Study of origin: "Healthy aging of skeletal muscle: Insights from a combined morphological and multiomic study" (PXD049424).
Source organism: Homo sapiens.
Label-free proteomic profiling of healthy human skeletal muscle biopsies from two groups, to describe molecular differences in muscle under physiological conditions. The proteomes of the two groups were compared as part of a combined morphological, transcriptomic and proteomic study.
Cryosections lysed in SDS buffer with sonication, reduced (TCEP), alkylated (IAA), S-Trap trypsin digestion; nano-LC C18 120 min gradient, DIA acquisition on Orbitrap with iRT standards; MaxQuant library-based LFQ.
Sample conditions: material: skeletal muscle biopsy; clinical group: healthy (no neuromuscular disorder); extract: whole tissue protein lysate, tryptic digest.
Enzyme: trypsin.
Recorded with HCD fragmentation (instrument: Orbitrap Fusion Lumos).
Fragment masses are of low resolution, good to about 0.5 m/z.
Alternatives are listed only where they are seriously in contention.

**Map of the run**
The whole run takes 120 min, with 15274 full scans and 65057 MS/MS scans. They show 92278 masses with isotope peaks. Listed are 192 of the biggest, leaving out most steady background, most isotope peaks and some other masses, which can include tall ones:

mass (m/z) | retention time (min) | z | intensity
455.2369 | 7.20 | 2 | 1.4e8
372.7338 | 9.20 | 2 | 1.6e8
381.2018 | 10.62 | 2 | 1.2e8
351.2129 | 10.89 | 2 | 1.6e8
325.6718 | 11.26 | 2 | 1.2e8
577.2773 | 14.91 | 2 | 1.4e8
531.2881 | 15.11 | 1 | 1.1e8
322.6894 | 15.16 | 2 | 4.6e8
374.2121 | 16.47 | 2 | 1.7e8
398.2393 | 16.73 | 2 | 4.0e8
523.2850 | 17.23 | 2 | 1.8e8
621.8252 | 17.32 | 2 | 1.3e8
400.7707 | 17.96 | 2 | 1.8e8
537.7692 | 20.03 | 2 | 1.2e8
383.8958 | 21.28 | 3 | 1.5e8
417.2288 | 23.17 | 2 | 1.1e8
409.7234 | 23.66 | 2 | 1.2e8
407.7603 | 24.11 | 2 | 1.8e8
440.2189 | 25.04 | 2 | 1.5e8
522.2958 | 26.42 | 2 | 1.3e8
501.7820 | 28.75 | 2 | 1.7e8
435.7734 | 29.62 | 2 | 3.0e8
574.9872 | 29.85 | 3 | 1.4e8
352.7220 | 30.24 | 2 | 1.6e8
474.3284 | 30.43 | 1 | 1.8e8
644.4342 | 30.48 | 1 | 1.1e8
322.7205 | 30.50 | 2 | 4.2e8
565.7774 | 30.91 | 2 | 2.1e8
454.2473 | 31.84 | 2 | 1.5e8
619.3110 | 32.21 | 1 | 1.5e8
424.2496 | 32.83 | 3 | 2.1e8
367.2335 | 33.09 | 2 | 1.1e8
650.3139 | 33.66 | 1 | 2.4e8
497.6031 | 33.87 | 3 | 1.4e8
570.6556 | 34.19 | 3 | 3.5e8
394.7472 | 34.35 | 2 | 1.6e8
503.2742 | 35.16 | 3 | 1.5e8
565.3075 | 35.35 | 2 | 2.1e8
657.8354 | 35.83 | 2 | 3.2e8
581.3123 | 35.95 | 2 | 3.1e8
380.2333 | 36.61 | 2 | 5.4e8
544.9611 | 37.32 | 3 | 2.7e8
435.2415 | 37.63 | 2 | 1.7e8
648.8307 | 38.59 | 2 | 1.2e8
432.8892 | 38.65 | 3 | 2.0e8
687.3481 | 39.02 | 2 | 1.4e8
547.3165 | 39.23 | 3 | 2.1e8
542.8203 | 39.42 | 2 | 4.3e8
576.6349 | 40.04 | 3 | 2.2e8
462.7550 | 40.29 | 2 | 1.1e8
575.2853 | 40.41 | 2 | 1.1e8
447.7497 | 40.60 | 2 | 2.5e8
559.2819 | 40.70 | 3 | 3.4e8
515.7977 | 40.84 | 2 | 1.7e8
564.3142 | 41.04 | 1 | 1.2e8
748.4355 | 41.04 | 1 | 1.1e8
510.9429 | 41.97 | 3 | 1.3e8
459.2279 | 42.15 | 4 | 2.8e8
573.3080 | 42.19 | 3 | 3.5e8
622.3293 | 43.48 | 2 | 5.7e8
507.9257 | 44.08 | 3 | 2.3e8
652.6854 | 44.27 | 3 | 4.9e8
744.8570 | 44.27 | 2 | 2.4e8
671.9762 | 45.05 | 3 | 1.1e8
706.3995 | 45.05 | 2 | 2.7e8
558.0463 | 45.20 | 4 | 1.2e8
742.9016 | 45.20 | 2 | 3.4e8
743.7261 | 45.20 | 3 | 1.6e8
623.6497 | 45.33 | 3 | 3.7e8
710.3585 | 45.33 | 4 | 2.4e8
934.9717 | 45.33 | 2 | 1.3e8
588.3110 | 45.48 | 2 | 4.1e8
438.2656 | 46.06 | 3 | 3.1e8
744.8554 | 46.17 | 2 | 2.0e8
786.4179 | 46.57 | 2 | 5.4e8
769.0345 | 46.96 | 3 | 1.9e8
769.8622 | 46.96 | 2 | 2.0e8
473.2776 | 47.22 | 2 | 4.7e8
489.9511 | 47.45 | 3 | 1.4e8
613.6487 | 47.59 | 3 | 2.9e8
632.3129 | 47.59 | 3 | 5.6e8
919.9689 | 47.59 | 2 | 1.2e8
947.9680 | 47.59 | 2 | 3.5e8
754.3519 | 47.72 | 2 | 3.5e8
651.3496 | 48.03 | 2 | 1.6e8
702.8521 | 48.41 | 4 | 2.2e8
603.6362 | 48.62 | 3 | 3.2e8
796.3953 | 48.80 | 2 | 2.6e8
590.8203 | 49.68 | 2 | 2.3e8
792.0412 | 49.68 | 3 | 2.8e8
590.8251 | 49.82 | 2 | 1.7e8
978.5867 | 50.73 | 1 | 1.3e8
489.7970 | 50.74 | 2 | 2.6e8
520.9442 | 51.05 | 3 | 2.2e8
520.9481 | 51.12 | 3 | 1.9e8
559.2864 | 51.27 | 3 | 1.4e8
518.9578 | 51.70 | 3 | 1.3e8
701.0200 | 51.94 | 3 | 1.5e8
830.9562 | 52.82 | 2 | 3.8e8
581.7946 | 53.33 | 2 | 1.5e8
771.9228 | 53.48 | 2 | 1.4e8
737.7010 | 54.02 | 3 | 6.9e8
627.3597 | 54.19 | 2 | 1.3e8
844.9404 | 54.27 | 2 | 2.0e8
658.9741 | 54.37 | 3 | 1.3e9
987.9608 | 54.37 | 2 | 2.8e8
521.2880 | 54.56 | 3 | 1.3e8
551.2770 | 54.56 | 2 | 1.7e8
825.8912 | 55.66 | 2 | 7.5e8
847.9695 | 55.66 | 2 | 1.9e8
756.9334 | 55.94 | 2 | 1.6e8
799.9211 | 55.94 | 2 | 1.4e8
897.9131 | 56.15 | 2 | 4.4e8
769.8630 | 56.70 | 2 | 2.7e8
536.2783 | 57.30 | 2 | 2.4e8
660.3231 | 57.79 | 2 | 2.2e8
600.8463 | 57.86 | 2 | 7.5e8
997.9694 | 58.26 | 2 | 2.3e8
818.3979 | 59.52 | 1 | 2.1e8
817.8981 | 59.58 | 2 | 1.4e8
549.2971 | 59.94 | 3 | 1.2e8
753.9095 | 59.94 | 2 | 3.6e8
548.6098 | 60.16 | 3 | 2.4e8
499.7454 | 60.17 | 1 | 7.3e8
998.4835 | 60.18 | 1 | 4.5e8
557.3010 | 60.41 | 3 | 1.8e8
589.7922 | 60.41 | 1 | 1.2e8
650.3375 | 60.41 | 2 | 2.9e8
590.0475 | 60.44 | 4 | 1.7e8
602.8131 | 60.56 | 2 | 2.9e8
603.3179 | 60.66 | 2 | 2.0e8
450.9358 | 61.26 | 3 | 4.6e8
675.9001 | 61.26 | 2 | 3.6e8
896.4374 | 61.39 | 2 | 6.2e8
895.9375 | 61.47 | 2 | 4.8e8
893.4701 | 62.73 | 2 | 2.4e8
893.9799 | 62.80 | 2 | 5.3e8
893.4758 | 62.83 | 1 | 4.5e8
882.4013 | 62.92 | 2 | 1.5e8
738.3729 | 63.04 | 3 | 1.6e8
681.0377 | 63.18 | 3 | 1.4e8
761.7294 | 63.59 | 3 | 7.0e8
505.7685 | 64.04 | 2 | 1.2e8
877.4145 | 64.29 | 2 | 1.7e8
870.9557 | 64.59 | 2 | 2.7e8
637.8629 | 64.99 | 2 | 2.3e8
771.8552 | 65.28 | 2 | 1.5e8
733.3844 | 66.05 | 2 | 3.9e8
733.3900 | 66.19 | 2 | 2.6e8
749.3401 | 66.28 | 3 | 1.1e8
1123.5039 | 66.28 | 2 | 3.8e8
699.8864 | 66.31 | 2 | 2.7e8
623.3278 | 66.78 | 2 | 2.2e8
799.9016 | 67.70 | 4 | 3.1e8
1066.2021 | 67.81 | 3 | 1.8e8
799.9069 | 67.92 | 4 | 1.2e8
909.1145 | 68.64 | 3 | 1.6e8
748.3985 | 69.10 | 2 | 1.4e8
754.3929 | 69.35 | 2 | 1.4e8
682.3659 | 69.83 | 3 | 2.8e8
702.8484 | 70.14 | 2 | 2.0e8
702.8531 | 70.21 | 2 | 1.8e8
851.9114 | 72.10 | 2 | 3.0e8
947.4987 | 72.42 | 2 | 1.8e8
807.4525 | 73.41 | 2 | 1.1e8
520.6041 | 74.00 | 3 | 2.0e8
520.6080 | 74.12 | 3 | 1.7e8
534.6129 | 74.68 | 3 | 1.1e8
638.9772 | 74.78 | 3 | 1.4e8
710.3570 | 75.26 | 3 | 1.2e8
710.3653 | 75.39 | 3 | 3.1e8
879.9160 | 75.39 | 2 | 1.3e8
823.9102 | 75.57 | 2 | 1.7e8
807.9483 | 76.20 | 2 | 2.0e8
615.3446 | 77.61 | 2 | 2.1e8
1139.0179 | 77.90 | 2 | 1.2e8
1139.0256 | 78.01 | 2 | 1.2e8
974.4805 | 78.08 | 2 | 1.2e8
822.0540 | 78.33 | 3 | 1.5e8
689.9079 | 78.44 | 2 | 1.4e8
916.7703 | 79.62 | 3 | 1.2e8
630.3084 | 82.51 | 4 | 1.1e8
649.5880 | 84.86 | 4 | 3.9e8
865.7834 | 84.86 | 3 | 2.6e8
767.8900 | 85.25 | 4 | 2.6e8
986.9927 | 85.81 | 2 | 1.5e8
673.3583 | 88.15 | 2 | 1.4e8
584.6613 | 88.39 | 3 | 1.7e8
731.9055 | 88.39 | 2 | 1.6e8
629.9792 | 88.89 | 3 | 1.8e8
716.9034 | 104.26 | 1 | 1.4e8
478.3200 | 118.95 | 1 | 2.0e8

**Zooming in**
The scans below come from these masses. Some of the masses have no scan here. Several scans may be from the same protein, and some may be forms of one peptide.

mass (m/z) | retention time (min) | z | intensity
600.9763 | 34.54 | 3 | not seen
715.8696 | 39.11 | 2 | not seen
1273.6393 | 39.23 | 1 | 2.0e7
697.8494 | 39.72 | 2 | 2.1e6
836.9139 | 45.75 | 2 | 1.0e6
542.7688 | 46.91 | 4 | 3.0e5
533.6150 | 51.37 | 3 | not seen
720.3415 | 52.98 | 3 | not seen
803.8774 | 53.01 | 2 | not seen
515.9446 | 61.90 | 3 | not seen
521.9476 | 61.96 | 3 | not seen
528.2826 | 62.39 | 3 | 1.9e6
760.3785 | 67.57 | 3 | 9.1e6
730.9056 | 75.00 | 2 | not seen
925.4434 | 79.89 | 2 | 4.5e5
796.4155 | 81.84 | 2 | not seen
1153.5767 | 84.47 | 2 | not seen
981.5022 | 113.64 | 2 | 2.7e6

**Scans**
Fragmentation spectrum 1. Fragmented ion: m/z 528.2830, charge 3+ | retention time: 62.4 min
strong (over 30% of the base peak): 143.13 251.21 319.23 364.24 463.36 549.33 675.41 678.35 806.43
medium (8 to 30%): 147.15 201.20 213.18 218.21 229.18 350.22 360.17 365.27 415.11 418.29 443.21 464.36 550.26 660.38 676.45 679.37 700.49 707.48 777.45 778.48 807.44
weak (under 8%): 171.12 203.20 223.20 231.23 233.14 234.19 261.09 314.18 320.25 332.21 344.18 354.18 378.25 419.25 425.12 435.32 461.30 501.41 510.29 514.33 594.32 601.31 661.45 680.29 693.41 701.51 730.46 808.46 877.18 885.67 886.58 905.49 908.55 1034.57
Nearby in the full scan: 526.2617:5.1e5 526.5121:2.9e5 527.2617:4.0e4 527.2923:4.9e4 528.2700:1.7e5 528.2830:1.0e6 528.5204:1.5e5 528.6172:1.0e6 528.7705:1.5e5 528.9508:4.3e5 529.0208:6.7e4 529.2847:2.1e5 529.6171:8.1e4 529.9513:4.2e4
Sequences that fit:
1) IHIVPDMVEMVTAK, 99%
Peak identities: 147.15 y(1); 218.21 y(2); 319.23 y(3); 418.29 y(4); 549.33 y(5); 678.35 y(6); 777.45 y(7); 908.55 y(8); 251.21 b(2); 364.24 b(3); 463.36 b(4); 675.41 b(6); 806.43 b(7); 905.49 b(8); 1034.57 b(9); 201.20 y(2)-NH3; 660.38 y(6)-H2O; 233.14 b(2)-H2O; 223.20 a(2); 435.32 a(4); 365.27 b(3)+i; 419.25 y(4)+i; 464.36 b(4)+i; 550.26 y(5)+i; 661.45 y(6)-H2O+i; 676.45 b(6)+i; 679.37 y(6)+i; 778.48 y(7)+i; 807.44 b(7)+i

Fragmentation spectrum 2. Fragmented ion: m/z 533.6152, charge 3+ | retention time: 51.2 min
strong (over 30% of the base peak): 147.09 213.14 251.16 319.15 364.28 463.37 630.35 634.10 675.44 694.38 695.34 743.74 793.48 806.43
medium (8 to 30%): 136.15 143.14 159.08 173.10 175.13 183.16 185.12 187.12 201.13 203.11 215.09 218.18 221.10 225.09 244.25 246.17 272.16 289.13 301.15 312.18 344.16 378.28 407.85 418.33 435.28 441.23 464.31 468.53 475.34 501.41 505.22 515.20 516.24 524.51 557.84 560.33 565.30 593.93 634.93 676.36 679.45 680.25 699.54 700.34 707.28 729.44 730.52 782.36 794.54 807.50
Relative to scan 1, the neutral mass is about 16.00 Da heavier. The peaks in common include scan 1's b(3), b(4), b(6), b(7), y(1), y(2), y(3) and y(4). Moved by the same mass: that scan's y(5) to 565.30, y(6) to 694.38, y(7) to 793.48.
Sequences that fit:
1) IHIVPDMVEM[+15.9949]VTAK, 99%
Peak identities: 147.09 y(1); 218.18 y(2); 319.15 y(3); 418.33 y(4); 565.30 y(5); 694.38 y(6); 793.48 y(7); 743.74 y(13)^2; 251.16 b(2); 364.28 b(3); 463.37 b(4); 675.44 b(6); 806.43 b(7); 201.13 y(2)-NH3; 464.31 b(4)+i; 695.34 y(6)+i; 794.54 y(7)+i; 807.50 b(7)+i

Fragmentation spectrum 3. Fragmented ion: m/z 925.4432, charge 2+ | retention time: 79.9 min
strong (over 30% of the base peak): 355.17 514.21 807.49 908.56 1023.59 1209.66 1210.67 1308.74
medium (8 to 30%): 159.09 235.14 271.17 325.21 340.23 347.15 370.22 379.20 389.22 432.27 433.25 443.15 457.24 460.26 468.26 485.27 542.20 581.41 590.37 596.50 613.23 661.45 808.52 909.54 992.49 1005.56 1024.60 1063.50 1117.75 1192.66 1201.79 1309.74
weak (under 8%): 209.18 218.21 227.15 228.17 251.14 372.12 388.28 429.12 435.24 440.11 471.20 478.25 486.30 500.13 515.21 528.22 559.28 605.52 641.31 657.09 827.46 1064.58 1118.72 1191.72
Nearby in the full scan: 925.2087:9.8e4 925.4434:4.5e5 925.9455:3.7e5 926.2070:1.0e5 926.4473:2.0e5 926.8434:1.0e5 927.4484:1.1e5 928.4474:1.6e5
Sequences that fit:
1) GIGC[+47.9847]YVWDTPEILHAK, 90%
Peak identities: 218.21 y(2); 355.17 y(3); 468.26 y(4); 581.41 y(5); 807.49 y(7); 908.56 y(8); 1023.59 y(9); 1209.66 y(10); 605.52 y(10)^2; 1308.74 y(11); 228.17 b(3); 379.20 b(4); 542.20 b(5); 641.31 b(6); 827.46 b(7); 1005.56 y(9)-H2O; 1191.72 y(10)-H2O; 1192.66 y(10)-NH3; 596.50 y(10)-H2O^2; 514.21 a(5); 613.23 a(6); 159.09 imm W; 808.52 y(7)+i; 909.54 y(8)+i; 1024.60 y(9)+i; 1210.67 y(10)+i; 1309.74 y(11)+i

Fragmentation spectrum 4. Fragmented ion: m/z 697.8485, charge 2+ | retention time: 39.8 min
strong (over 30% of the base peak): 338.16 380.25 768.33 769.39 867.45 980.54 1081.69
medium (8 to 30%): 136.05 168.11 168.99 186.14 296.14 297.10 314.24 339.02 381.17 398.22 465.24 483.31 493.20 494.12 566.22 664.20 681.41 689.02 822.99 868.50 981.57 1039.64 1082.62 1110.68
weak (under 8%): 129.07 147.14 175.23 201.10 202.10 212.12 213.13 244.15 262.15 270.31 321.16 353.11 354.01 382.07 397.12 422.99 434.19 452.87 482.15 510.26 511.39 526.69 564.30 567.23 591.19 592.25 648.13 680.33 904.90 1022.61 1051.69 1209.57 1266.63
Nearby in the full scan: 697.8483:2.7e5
Sequences that fit:
1) QGQTLVSDIDYR, 99%
Peak identities: 175.23 y(1); 338.16 y(2); 566.22 y(4); 681.41 y(5); 768.33 y(6); 867.45 y(7); 434.19 y(7)^2; 980.54 y(8); 1081.69 y(9); 1209.57 y(10); 1266.63 y(11); 186.14 b(2); 314.24 b(3); 321.16 y(2)-NH3; 664.20 y(5)-NH3; 168.11 b(2)-H2O; 296.14 b(3)-H2O; 297.10 b(3)-NH3; 397.12 b(4)-H2O; 398.22 b(4)-NH3; 510.26 b(5)-H2O; 1039.64 b(10)-H2O; 689.02 p-H2O^2; 136.05 imm Y; 567.23 y(4)+i; 769.39 y(6)+i; 868.50 y(7)+i; 981.57 y(8)+i

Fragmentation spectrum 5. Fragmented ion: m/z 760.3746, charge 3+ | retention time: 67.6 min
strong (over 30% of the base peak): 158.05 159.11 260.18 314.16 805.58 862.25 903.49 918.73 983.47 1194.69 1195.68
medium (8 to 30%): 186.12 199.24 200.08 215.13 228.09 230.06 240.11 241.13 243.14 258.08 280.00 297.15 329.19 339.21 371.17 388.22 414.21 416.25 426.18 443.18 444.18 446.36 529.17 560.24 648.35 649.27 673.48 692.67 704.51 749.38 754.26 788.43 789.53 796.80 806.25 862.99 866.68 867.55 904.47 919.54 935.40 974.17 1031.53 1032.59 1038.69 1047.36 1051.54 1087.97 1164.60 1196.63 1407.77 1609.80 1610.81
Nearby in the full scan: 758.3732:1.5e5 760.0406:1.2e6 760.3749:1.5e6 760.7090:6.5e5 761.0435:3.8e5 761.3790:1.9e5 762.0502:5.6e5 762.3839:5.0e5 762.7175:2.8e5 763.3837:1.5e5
Sequences that fit:
1) NAQEILSDN[+0.9840]VYKDDLNWLK, 60%
Peak identities: 260.18 y(2); 446.36 y(3); 560.24 y(4); 673.48 y(5); 788.43 y(6); 903.49 y(7); 1031.53 y(8); 1194.69 y(9); 805.58 y(13)^2; 862.25 y(14)^2; 918.73 y(15)^2; 983.47 y(16)^2; 186.12 b(2); 314.16 b(3); 443.18 b(4); 243.14 y(2)-NH3; 1038.69 y(17)-H2O^2; 297.15 b(3)-NH3; 426.18 b(4)-NH3; 158.05 a(2); 159.11 imm W; 1195.68 y(9)+i

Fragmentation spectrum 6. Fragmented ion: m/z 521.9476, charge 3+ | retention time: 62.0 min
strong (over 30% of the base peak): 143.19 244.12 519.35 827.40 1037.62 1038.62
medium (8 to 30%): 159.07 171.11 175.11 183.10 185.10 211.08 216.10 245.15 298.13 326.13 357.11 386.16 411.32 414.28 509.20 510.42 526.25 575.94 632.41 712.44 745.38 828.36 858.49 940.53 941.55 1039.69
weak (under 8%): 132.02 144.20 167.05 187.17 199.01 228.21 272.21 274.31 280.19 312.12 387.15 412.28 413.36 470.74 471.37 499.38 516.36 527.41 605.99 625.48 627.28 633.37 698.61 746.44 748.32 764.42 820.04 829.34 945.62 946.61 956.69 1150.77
Sequences that fit:
1) GIGWIPLDSVDHVR, 99%
Peak identities: 175.11 y(1); 274.31 y(2); 411.32 y(3); 526.25 y(4); 625.48 y(5); 712.44 y(6); 827.40 y(7); 940.53 y(8); 1037.62 y(9); 519.35 y(9)^2; 1150.77 y(10); 575.94 y(10)^2; 171.11 b(2); 228.21 b(3); 143.19 a(2); 499.38 a(5); 414.28 b(4) or y(7)^2; 509.20 y(4)-NH3 or b(5)-H2O; 159.07 imm W; 412.28 y(3)+i; 828.36 y(7)+i; 941.55 y(8)+i

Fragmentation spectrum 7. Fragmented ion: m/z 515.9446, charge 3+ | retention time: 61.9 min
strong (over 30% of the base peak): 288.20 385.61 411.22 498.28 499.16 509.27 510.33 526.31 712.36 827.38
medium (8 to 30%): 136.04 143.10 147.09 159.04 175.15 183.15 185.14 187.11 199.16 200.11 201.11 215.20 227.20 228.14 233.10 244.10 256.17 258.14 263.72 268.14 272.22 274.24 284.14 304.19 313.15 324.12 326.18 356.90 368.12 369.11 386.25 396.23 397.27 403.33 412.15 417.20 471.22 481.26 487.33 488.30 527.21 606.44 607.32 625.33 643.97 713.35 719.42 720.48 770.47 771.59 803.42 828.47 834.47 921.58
Sequences that fit: unknown

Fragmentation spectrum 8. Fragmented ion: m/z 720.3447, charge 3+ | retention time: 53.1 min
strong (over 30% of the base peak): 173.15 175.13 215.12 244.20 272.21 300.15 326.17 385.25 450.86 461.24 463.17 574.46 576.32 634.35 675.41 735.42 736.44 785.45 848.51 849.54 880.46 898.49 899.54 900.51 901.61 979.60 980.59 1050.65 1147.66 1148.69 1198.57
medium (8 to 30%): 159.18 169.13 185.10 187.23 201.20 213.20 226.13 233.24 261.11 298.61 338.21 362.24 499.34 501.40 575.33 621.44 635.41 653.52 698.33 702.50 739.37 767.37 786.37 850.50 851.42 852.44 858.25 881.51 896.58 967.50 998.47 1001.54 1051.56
Sequences that fit:
1) MQGHMISLPYTPQVIHC[+47.9847]R, 90%
Peak identities: 175.13 y(1); 326.17 y(2); 463.17 y(3); 576.32 y(4); 675.41 y(5); 338.21 y(5)^2; 900.51 y(7); 450.86 y(7)^2; 1001.54 y(8); 501.40 y(8)^2; 634.35 y(16)^3; 159.18 b(3)^2; 698.33 b(6); 898.49 b(8); 300.15 b(3)-NH3; 767.37 b(7)-H2O; 880.46 b(8)-H2O; 621.44 b(11)-H2O^2; 785.45 b(7) or y(6)-H2O; 881.51 b(8)-H2O+i; 899.54 b(8)+i; 901.61 y(7)+i

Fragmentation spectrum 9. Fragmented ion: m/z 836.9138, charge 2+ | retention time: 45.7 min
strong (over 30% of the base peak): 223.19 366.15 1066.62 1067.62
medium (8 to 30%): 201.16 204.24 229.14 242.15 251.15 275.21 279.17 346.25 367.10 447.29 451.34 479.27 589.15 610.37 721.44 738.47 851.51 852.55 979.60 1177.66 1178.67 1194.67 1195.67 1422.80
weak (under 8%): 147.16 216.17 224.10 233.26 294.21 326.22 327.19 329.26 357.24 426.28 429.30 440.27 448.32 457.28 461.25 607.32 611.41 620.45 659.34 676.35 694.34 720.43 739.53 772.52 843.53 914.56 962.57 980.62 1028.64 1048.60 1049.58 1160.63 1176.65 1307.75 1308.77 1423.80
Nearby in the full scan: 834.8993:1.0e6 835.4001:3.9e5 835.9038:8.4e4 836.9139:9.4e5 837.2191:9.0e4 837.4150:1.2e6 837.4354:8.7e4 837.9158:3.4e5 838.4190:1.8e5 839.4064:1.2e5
Sequences that fit:
1) SYDLQSQLQYTAAGK, 99%
Peak identities: 147.16 y(1); 204.24 y(2); 275.21 y(3); 346.25 y(4); 447.29 y(5); 610.37 y(6); 738.47 y(7); 851.51 y(8); 426.28 y(8)^2; 979.60 y(9); 1066.62 y(10); 1194.67 y(11); 1307.75 y(12); 1422.80 y(13); 251.15 b(2); 366.15 b(3); 479.27 b(4); 607.32 b(5); 694.34 b(6); 329.26 y(4)-NH3; 429.30 y(5)-H2O; 720.43 y(7)-H2O; 721.44 y(7)-NH3; 962.57 y(9)-NH3; 1048.60 y(10)-H2O; 1049.58 y(10)-NH3; 1176.65 y(11)-H2O; 1177.66 y(11)-NH3; 233.26 b(2)-H2O; 461.25 b(4)-H2O; 676.35 b(6)-H2O; 223.19 a(2); 451.34 a(4); 367.10 b(3)+i; 448.32 y(5)+i; 611.41 y(6)+i; 739.53 y(7)+i; 852.55 y(8)+i; 980.62 y(9)+i; 1067.62 y(10)+i; 1178.67 y(11)-NH3+i; 1195.67 y(11)+i; 1308.77 y(12)+i; 1423.80 y(13)+i

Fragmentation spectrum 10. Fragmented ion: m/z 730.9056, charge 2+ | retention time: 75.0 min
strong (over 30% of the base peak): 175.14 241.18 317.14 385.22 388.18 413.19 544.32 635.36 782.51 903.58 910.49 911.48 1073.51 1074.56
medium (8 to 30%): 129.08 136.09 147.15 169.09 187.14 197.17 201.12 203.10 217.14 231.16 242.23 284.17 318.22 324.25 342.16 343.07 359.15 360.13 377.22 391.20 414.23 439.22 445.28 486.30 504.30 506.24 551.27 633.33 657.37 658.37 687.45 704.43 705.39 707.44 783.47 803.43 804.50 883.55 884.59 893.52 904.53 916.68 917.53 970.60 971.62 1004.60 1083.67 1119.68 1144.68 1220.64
Sequences that fit:
1) [+27.9949]-LVTDTPVYVQAVK, 80%
Peak identities: 147.15 y(1); 317.14 y(3); 445.28 y(4); 544.32 y(5); 707.44 y(6); 903.58 y(8); 1004.60 y(9); 1119.68 y(10); 1220.64 y(11); 241.18 b(2); 342.16 b(3); 1144.68 b(10); 129.08 y(1)-H2O; 324.25 b(3)-H2O; 439.22 b(4)-H2O; 136.09 imm Y; 904.53 y(8)+i

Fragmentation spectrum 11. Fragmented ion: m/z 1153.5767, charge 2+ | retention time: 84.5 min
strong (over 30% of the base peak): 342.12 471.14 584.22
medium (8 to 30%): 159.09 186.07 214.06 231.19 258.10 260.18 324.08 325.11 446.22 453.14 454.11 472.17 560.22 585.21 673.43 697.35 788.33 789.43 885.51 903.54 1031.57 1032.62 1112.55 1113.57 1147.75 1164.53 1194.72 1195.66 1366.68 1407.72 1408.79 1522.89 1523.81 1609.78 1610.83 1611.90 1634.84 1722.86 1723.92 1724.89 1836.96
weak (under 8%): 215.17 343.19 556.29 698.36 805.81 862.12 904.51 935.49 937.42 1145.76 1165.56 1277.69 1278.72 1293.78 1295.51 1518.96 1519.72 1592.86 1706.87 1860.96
Sequences that fit:
1) [+27.9949]-NAQEILSDNVYKDDLNWLK, 85%
Peak identities: 260.18 y(2); 446.22 y(3); 560.22 y(4); 673.43 y(5); 788.33 y(6); 903.54 y(7); 1031.57 y(8); 1194.72 y(9); 1293.78 y(10); 1407.72 y(11); 1522.89 y(12); 1609.78 y(13); 1722.86 y(14); 862.12 y(14)^2; 214.06 b(2); 342.12 b(3); 471.14 b(4); 584.22 b(5); 697.35 b(6); 1112.55 b(10); 1860.96 b(16); 885.51 y(7)-H2O; 1592.86 y(13)-NH3; 324.08 b(3)-H2O; 453.14 b(4)-H2O; 186.07 a(2); 556.29 a(5); 159.09 imm W; 472.17 b(4)+i; 585.21 b(5)+i; 904.51 y(7)+i; 1113.57 b(10)+i; 1195.66 y(9)+i; 1523.81 y(12)+i; 1610.83 y(13)+i

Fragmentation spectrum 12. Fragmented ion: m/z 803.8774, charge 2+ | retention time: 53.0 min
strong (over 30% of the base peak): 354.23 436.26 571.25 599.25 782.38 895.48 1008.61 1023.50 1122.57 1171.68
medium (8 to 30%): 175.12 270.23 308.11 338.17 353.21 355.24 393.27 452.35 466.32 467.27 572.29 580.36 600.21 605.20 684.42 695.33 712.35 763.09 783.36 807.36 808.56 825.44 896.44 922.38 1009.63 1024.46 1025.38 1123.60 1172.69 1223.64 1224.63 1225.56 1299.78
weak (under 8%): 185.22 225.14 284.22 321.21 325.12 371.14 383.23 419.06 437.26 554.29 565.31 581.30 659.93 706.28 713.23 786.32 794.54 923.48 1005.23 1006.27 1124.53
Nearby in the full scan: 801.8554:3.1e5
Sequences that fit:
1) RC[+47.9847]QYILSDLEYR, 90%
Peak identities: 175.12 y(1); 338.17 y(2); 467.27 y(3); 580.36 y(4); 782.38 y(6); 895.48 y(7); 1008.61 y(8); 1171.68 y(9); 1299.78 y(10); 308.11 b(2); 436.26 b(3); 599.25 b(4); 712.35 b(5); 825.44 b(6); 321.21 y(2)-NH3; 419.06 b(3)-NH3; 807.36 b(6)-H2O; 1122.57 b(9)-H2O; 684.42 a(5); 571.25 a(4) or b(9)^2; 695.33 y(5) or b(5)-NH3; 437.26 b(3)+i; 600.21 b(4)+i; 713.23 b(5)+i; 783.36 y(6)+i; 896.44 y(7)+i; 1009.63 y(8)+i; 1123.60 b(9)-H2O+i; 1172.69 y(9)+i

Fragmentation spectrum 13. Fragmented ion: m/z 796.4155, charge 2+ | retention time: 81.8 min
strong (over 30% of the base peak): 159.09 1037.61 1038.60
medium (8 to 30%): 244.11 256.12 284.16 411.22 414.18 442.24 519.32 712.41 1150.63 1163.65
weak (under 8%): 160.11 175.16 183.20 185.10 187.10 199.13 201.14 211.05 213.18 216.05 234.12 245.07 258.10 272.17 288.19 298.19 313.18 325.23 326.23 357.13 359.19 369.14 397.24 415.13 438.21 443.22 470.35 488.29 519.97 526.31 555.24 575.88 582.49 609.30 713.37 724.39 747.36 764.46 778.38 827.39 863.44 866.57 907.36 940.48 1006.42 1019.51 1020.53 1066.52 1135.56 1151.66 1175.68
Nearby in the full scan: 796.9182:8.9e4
Compared with scan 6, this peptide measures about 28.00 Da heavier. The peaks in common include scan 6's y(4), y(6), y(7), y(8), y(9), y(9)^2, y(10) and y(10)^2. Shifted by that mass: scan 6's b(2) to 199.13, b(3) to 256.12.
Sequences that fit:
1) [+27.9949]-GIGWIPLDSVDHVR, 90%
Peak identities: 175.16 y(1); 411.22 y(3); 526.31 y(4); 712.41 y(6); 827.39 y(7); 940.48 y(8); 1037.61 y(9); 519.32 y(9)^2; 1150.63 y(10); 575.88 y(10)^2; 199.13 b(2); 256.12 b(3); 442.24 b(4); 555.24 b(5); 1066.52 b(10); 1019.51 y(9)-H2O; 747.36 b(7)-H2O; 1163.65 b(11)-H2O; 414.18 a(4) or y(7)^2; 159.09 imm W; 443.22 b(4)+i; 713.37 y(6)+i; 1038.60 y(9)+i; 1151.66 y(10)+i

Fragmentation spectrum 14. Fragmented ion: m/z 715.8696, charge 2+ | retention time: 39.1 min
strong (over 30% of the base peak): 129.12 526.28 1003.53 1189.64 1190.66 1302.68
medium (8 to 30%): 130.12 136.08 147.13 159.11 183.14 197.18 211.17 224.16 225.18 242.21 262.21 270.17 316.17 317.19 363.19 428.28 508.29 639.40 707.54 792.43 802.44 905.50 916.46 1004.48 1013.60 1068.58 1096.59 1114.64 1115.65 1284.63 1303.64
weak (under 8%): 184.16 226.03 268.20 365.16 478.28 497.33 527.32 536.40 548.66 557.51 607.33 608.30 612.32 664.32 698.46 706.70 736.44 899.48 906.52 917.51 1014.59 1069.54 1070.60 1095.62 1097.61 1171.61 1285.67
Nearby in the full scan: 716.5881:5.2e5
Sequences that fit:
1) KLWSNYLYTDK, 99%
Peak identities: 147.13 y(1); 262.21 y(2); 363.19 y(3); 526.28 y(4); 639.40 y(5); 802.44 y(6); 916.46 y(7); 1003.53 y(8); 1189.64 y(9); 1302.68 y(10); 242.21 b(2); 428.28 b(3); 792.43 b(6); 905.50 b(7); 1068.58 b(8); 1284.63 b(10); 129.12 y(1)-H2O; 508.29 y(4)-H2O; 899.48 y(7)-NH3; 1171.61 y(9)-H2O; 224.16 b(2)-H2O; 497.33 b(4)-H2O; 612.32 b(5)-NH3; 136.08 imm Y; 159.11 imm W; 527.32 y(4)+i; 906.52 b(7)+i; 917.51 y(7)+i; 1004.48 y(8)+i; 1069.54 b(8)+i; 1190.66 y(9)+i; 1303.64 y(10)+i

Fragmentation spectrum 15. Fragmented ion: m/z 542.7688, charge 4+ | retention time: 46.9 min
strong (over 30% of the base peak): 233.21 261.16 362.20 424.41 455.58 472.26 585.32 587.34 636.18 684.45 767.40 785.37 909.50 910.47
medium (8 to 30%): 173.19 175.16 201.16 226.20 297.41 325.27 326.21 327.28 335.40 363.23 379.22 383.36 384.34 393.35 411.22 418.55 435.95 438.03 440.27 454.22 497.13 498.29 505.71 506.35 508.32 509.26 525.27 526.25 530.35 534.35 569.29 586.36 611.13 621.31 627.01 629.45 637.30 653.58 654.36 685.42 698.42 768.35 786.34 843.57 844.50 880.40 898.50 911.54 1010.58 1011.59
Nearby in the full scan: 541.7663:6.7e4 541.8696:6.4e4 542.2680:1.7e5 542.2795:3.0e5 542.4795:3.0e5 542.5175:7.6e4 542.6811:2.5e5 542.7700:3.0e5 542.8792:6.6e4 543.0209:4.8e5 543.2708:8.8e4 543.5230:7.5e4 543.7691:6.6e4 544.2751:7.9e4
Against scan 8, the neutral mass is about 9.03 Da heavier. Recurring here: scan 8's b(6), b(8) and y(1). Shifted by that mass, divided by the ion's charge: that scan's y(3) to 472.26, y(5) to 684.45, y(7) to 909.50, y(7)^2 to 455.58, y(8) to 1010.58.
Sequences that fit:
1) MQGHMISLPYTPQVIHC[+57.0215]R, 99%
Peak identities: 175.16 y(1); 472.26 y(3); 684.45 y(5); 909.50 y(7); 455.58 y(7)^2; 1010.58 y(8); 587.34 y(9)^2; 636.18 y(10)^2; 424.41 y(10)^3; 454.22 b(4); 698.42 b(6); 785.37 b(7); 393.35 b(7)^2; 898.50 b(8); 767.40 b(7)-H2O; 621.31 b(11)-H2O^2; 585.32 y(4) or b(5); 685.42 y(5)+i; 786.34 b(7)+i; 910.47 y(7)+i; 1011.59 y(8)+i

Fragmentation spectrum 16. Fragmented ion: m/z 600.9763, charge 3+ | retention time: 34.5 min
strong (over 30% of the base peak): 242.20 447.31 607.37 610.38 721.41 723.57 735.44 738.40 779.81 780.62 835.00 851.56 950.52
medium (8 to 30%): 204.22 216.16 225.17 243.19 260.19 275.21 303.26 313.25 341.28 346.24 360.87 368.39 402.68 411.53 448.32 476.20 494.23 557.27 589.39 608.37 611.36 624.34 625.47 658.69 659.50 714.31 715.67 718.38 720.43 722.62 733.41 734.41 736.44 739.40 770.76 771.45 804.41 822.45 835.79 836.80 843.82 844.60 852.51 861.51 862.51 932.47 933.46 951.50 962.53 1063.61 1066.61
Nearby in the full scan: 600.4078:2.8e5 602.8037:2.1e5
Against scan 9, the neutral mass is about 128.09 Da heavier. Recurring here: scan 9's y(2), y(3), y(4), y(5), y(6), y(7), y(8) and y(10). Shifted by that mass: that scan's b(3) to 494.23 (b(4) here), b(4) to 607.37 (b(5) here), b(5) to 735.44 (b(6) here), b(6) to 822.45 (b(7) here).
Sequences that fit:
1) KSYDLQSQLQYTAAGK, 99%
Peak identities: 204.22 y(2); 275.21 y(3); 346.24 y(4); 447.31 y(5); 610.38 y(6); 738.40 y(7); 851.56 y(8); 1066.61 y(10); 216.16 b(2); 494.23 b(4); 607.37 b(5); 735.44 b(6); 368.39 b(6)^2; 822.45 b(7); 950.52 b(8); 1063.61 b(9); 720.43 y(7)-H2O; 721.41 y(7)-NH3; 962.53 y(9)-NH3; 718.38 b(6)-NH3; 804.41 b(7)-H2O; 932.47 b(8)-H2O; 476.20 b(4)-H2O or b(8)^2; 448.32 y(5)+i; 608.37 b(5)+i; 611.36 y(6)+i; 736.44 b(6)+i; 739.40 y(7)+i; 852.51 y(8)+i; 951.50 b(8)+i

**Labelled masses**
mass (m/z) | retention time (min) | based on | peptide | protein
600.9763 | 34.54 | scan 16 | KSYDLQSQLQYTAAGK | NEB
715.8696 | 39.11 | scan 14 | KLWSNYLYTDK | NEB
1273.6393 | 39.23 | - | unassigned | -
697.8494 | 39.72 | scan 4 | QGQTLVSDIDYR | NEB
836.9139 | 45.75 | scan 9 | SYDLQSQLQYTAAGK | NEB
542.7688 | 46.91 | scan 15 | MQGHMISLPYTPQVIHC[+57.0215]R | NEB
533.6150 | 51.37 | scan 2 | IHIVPDMVEM[+15.9949]VTAK | NEB
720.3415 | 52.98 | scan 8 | MQGHMISLPYTPQVIHC[+47.9847]R | NEB
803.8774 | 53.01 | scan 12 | RC[+47.9847]QYILSDLEYR | NEB
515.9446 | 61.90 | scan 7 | unassigned | -
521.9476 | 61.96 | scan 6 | GIGWIPLDSVDHVR | NEB
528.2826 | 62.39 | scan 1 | IHIVPDMVEMVTAK | NEB
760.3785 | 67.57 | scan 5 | NAQEILSDN[+0.9840]VYKDDLNWLK (uncertain) | NEB, if the peptide is right
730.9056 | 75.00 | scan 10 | [+27.9949]-LVTDTPVYVQAVK (uncertain) | NEB, if the peptide is right
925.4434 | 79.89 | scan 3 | GIGC[+47.9847]YVWDTPEILHAK | NEB
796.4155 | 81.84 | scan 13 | [+27.9949]-GIGWIPLDSVDHVR | NEB
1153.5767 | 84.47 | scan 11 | [+27.9949]-NAQEILSDNVYKDDLNWLK | NEB
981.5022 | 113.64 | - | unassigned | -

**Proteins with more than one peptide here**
- Scans 1, 2, 3, 4, 6, 8, 9, 11, 12, 13, 14, 15 and 16: 10 peptides of Nebulin (NEB, P20929). These scans cover residues 6014-6025, 6064-6077, 6259-6270, 6290-6308, 6325-6340, 6490-6503, 6554-6569, 6764-6781 and 6820-6830 of its 8525 residues. Scans 5 and 10 may belong here too.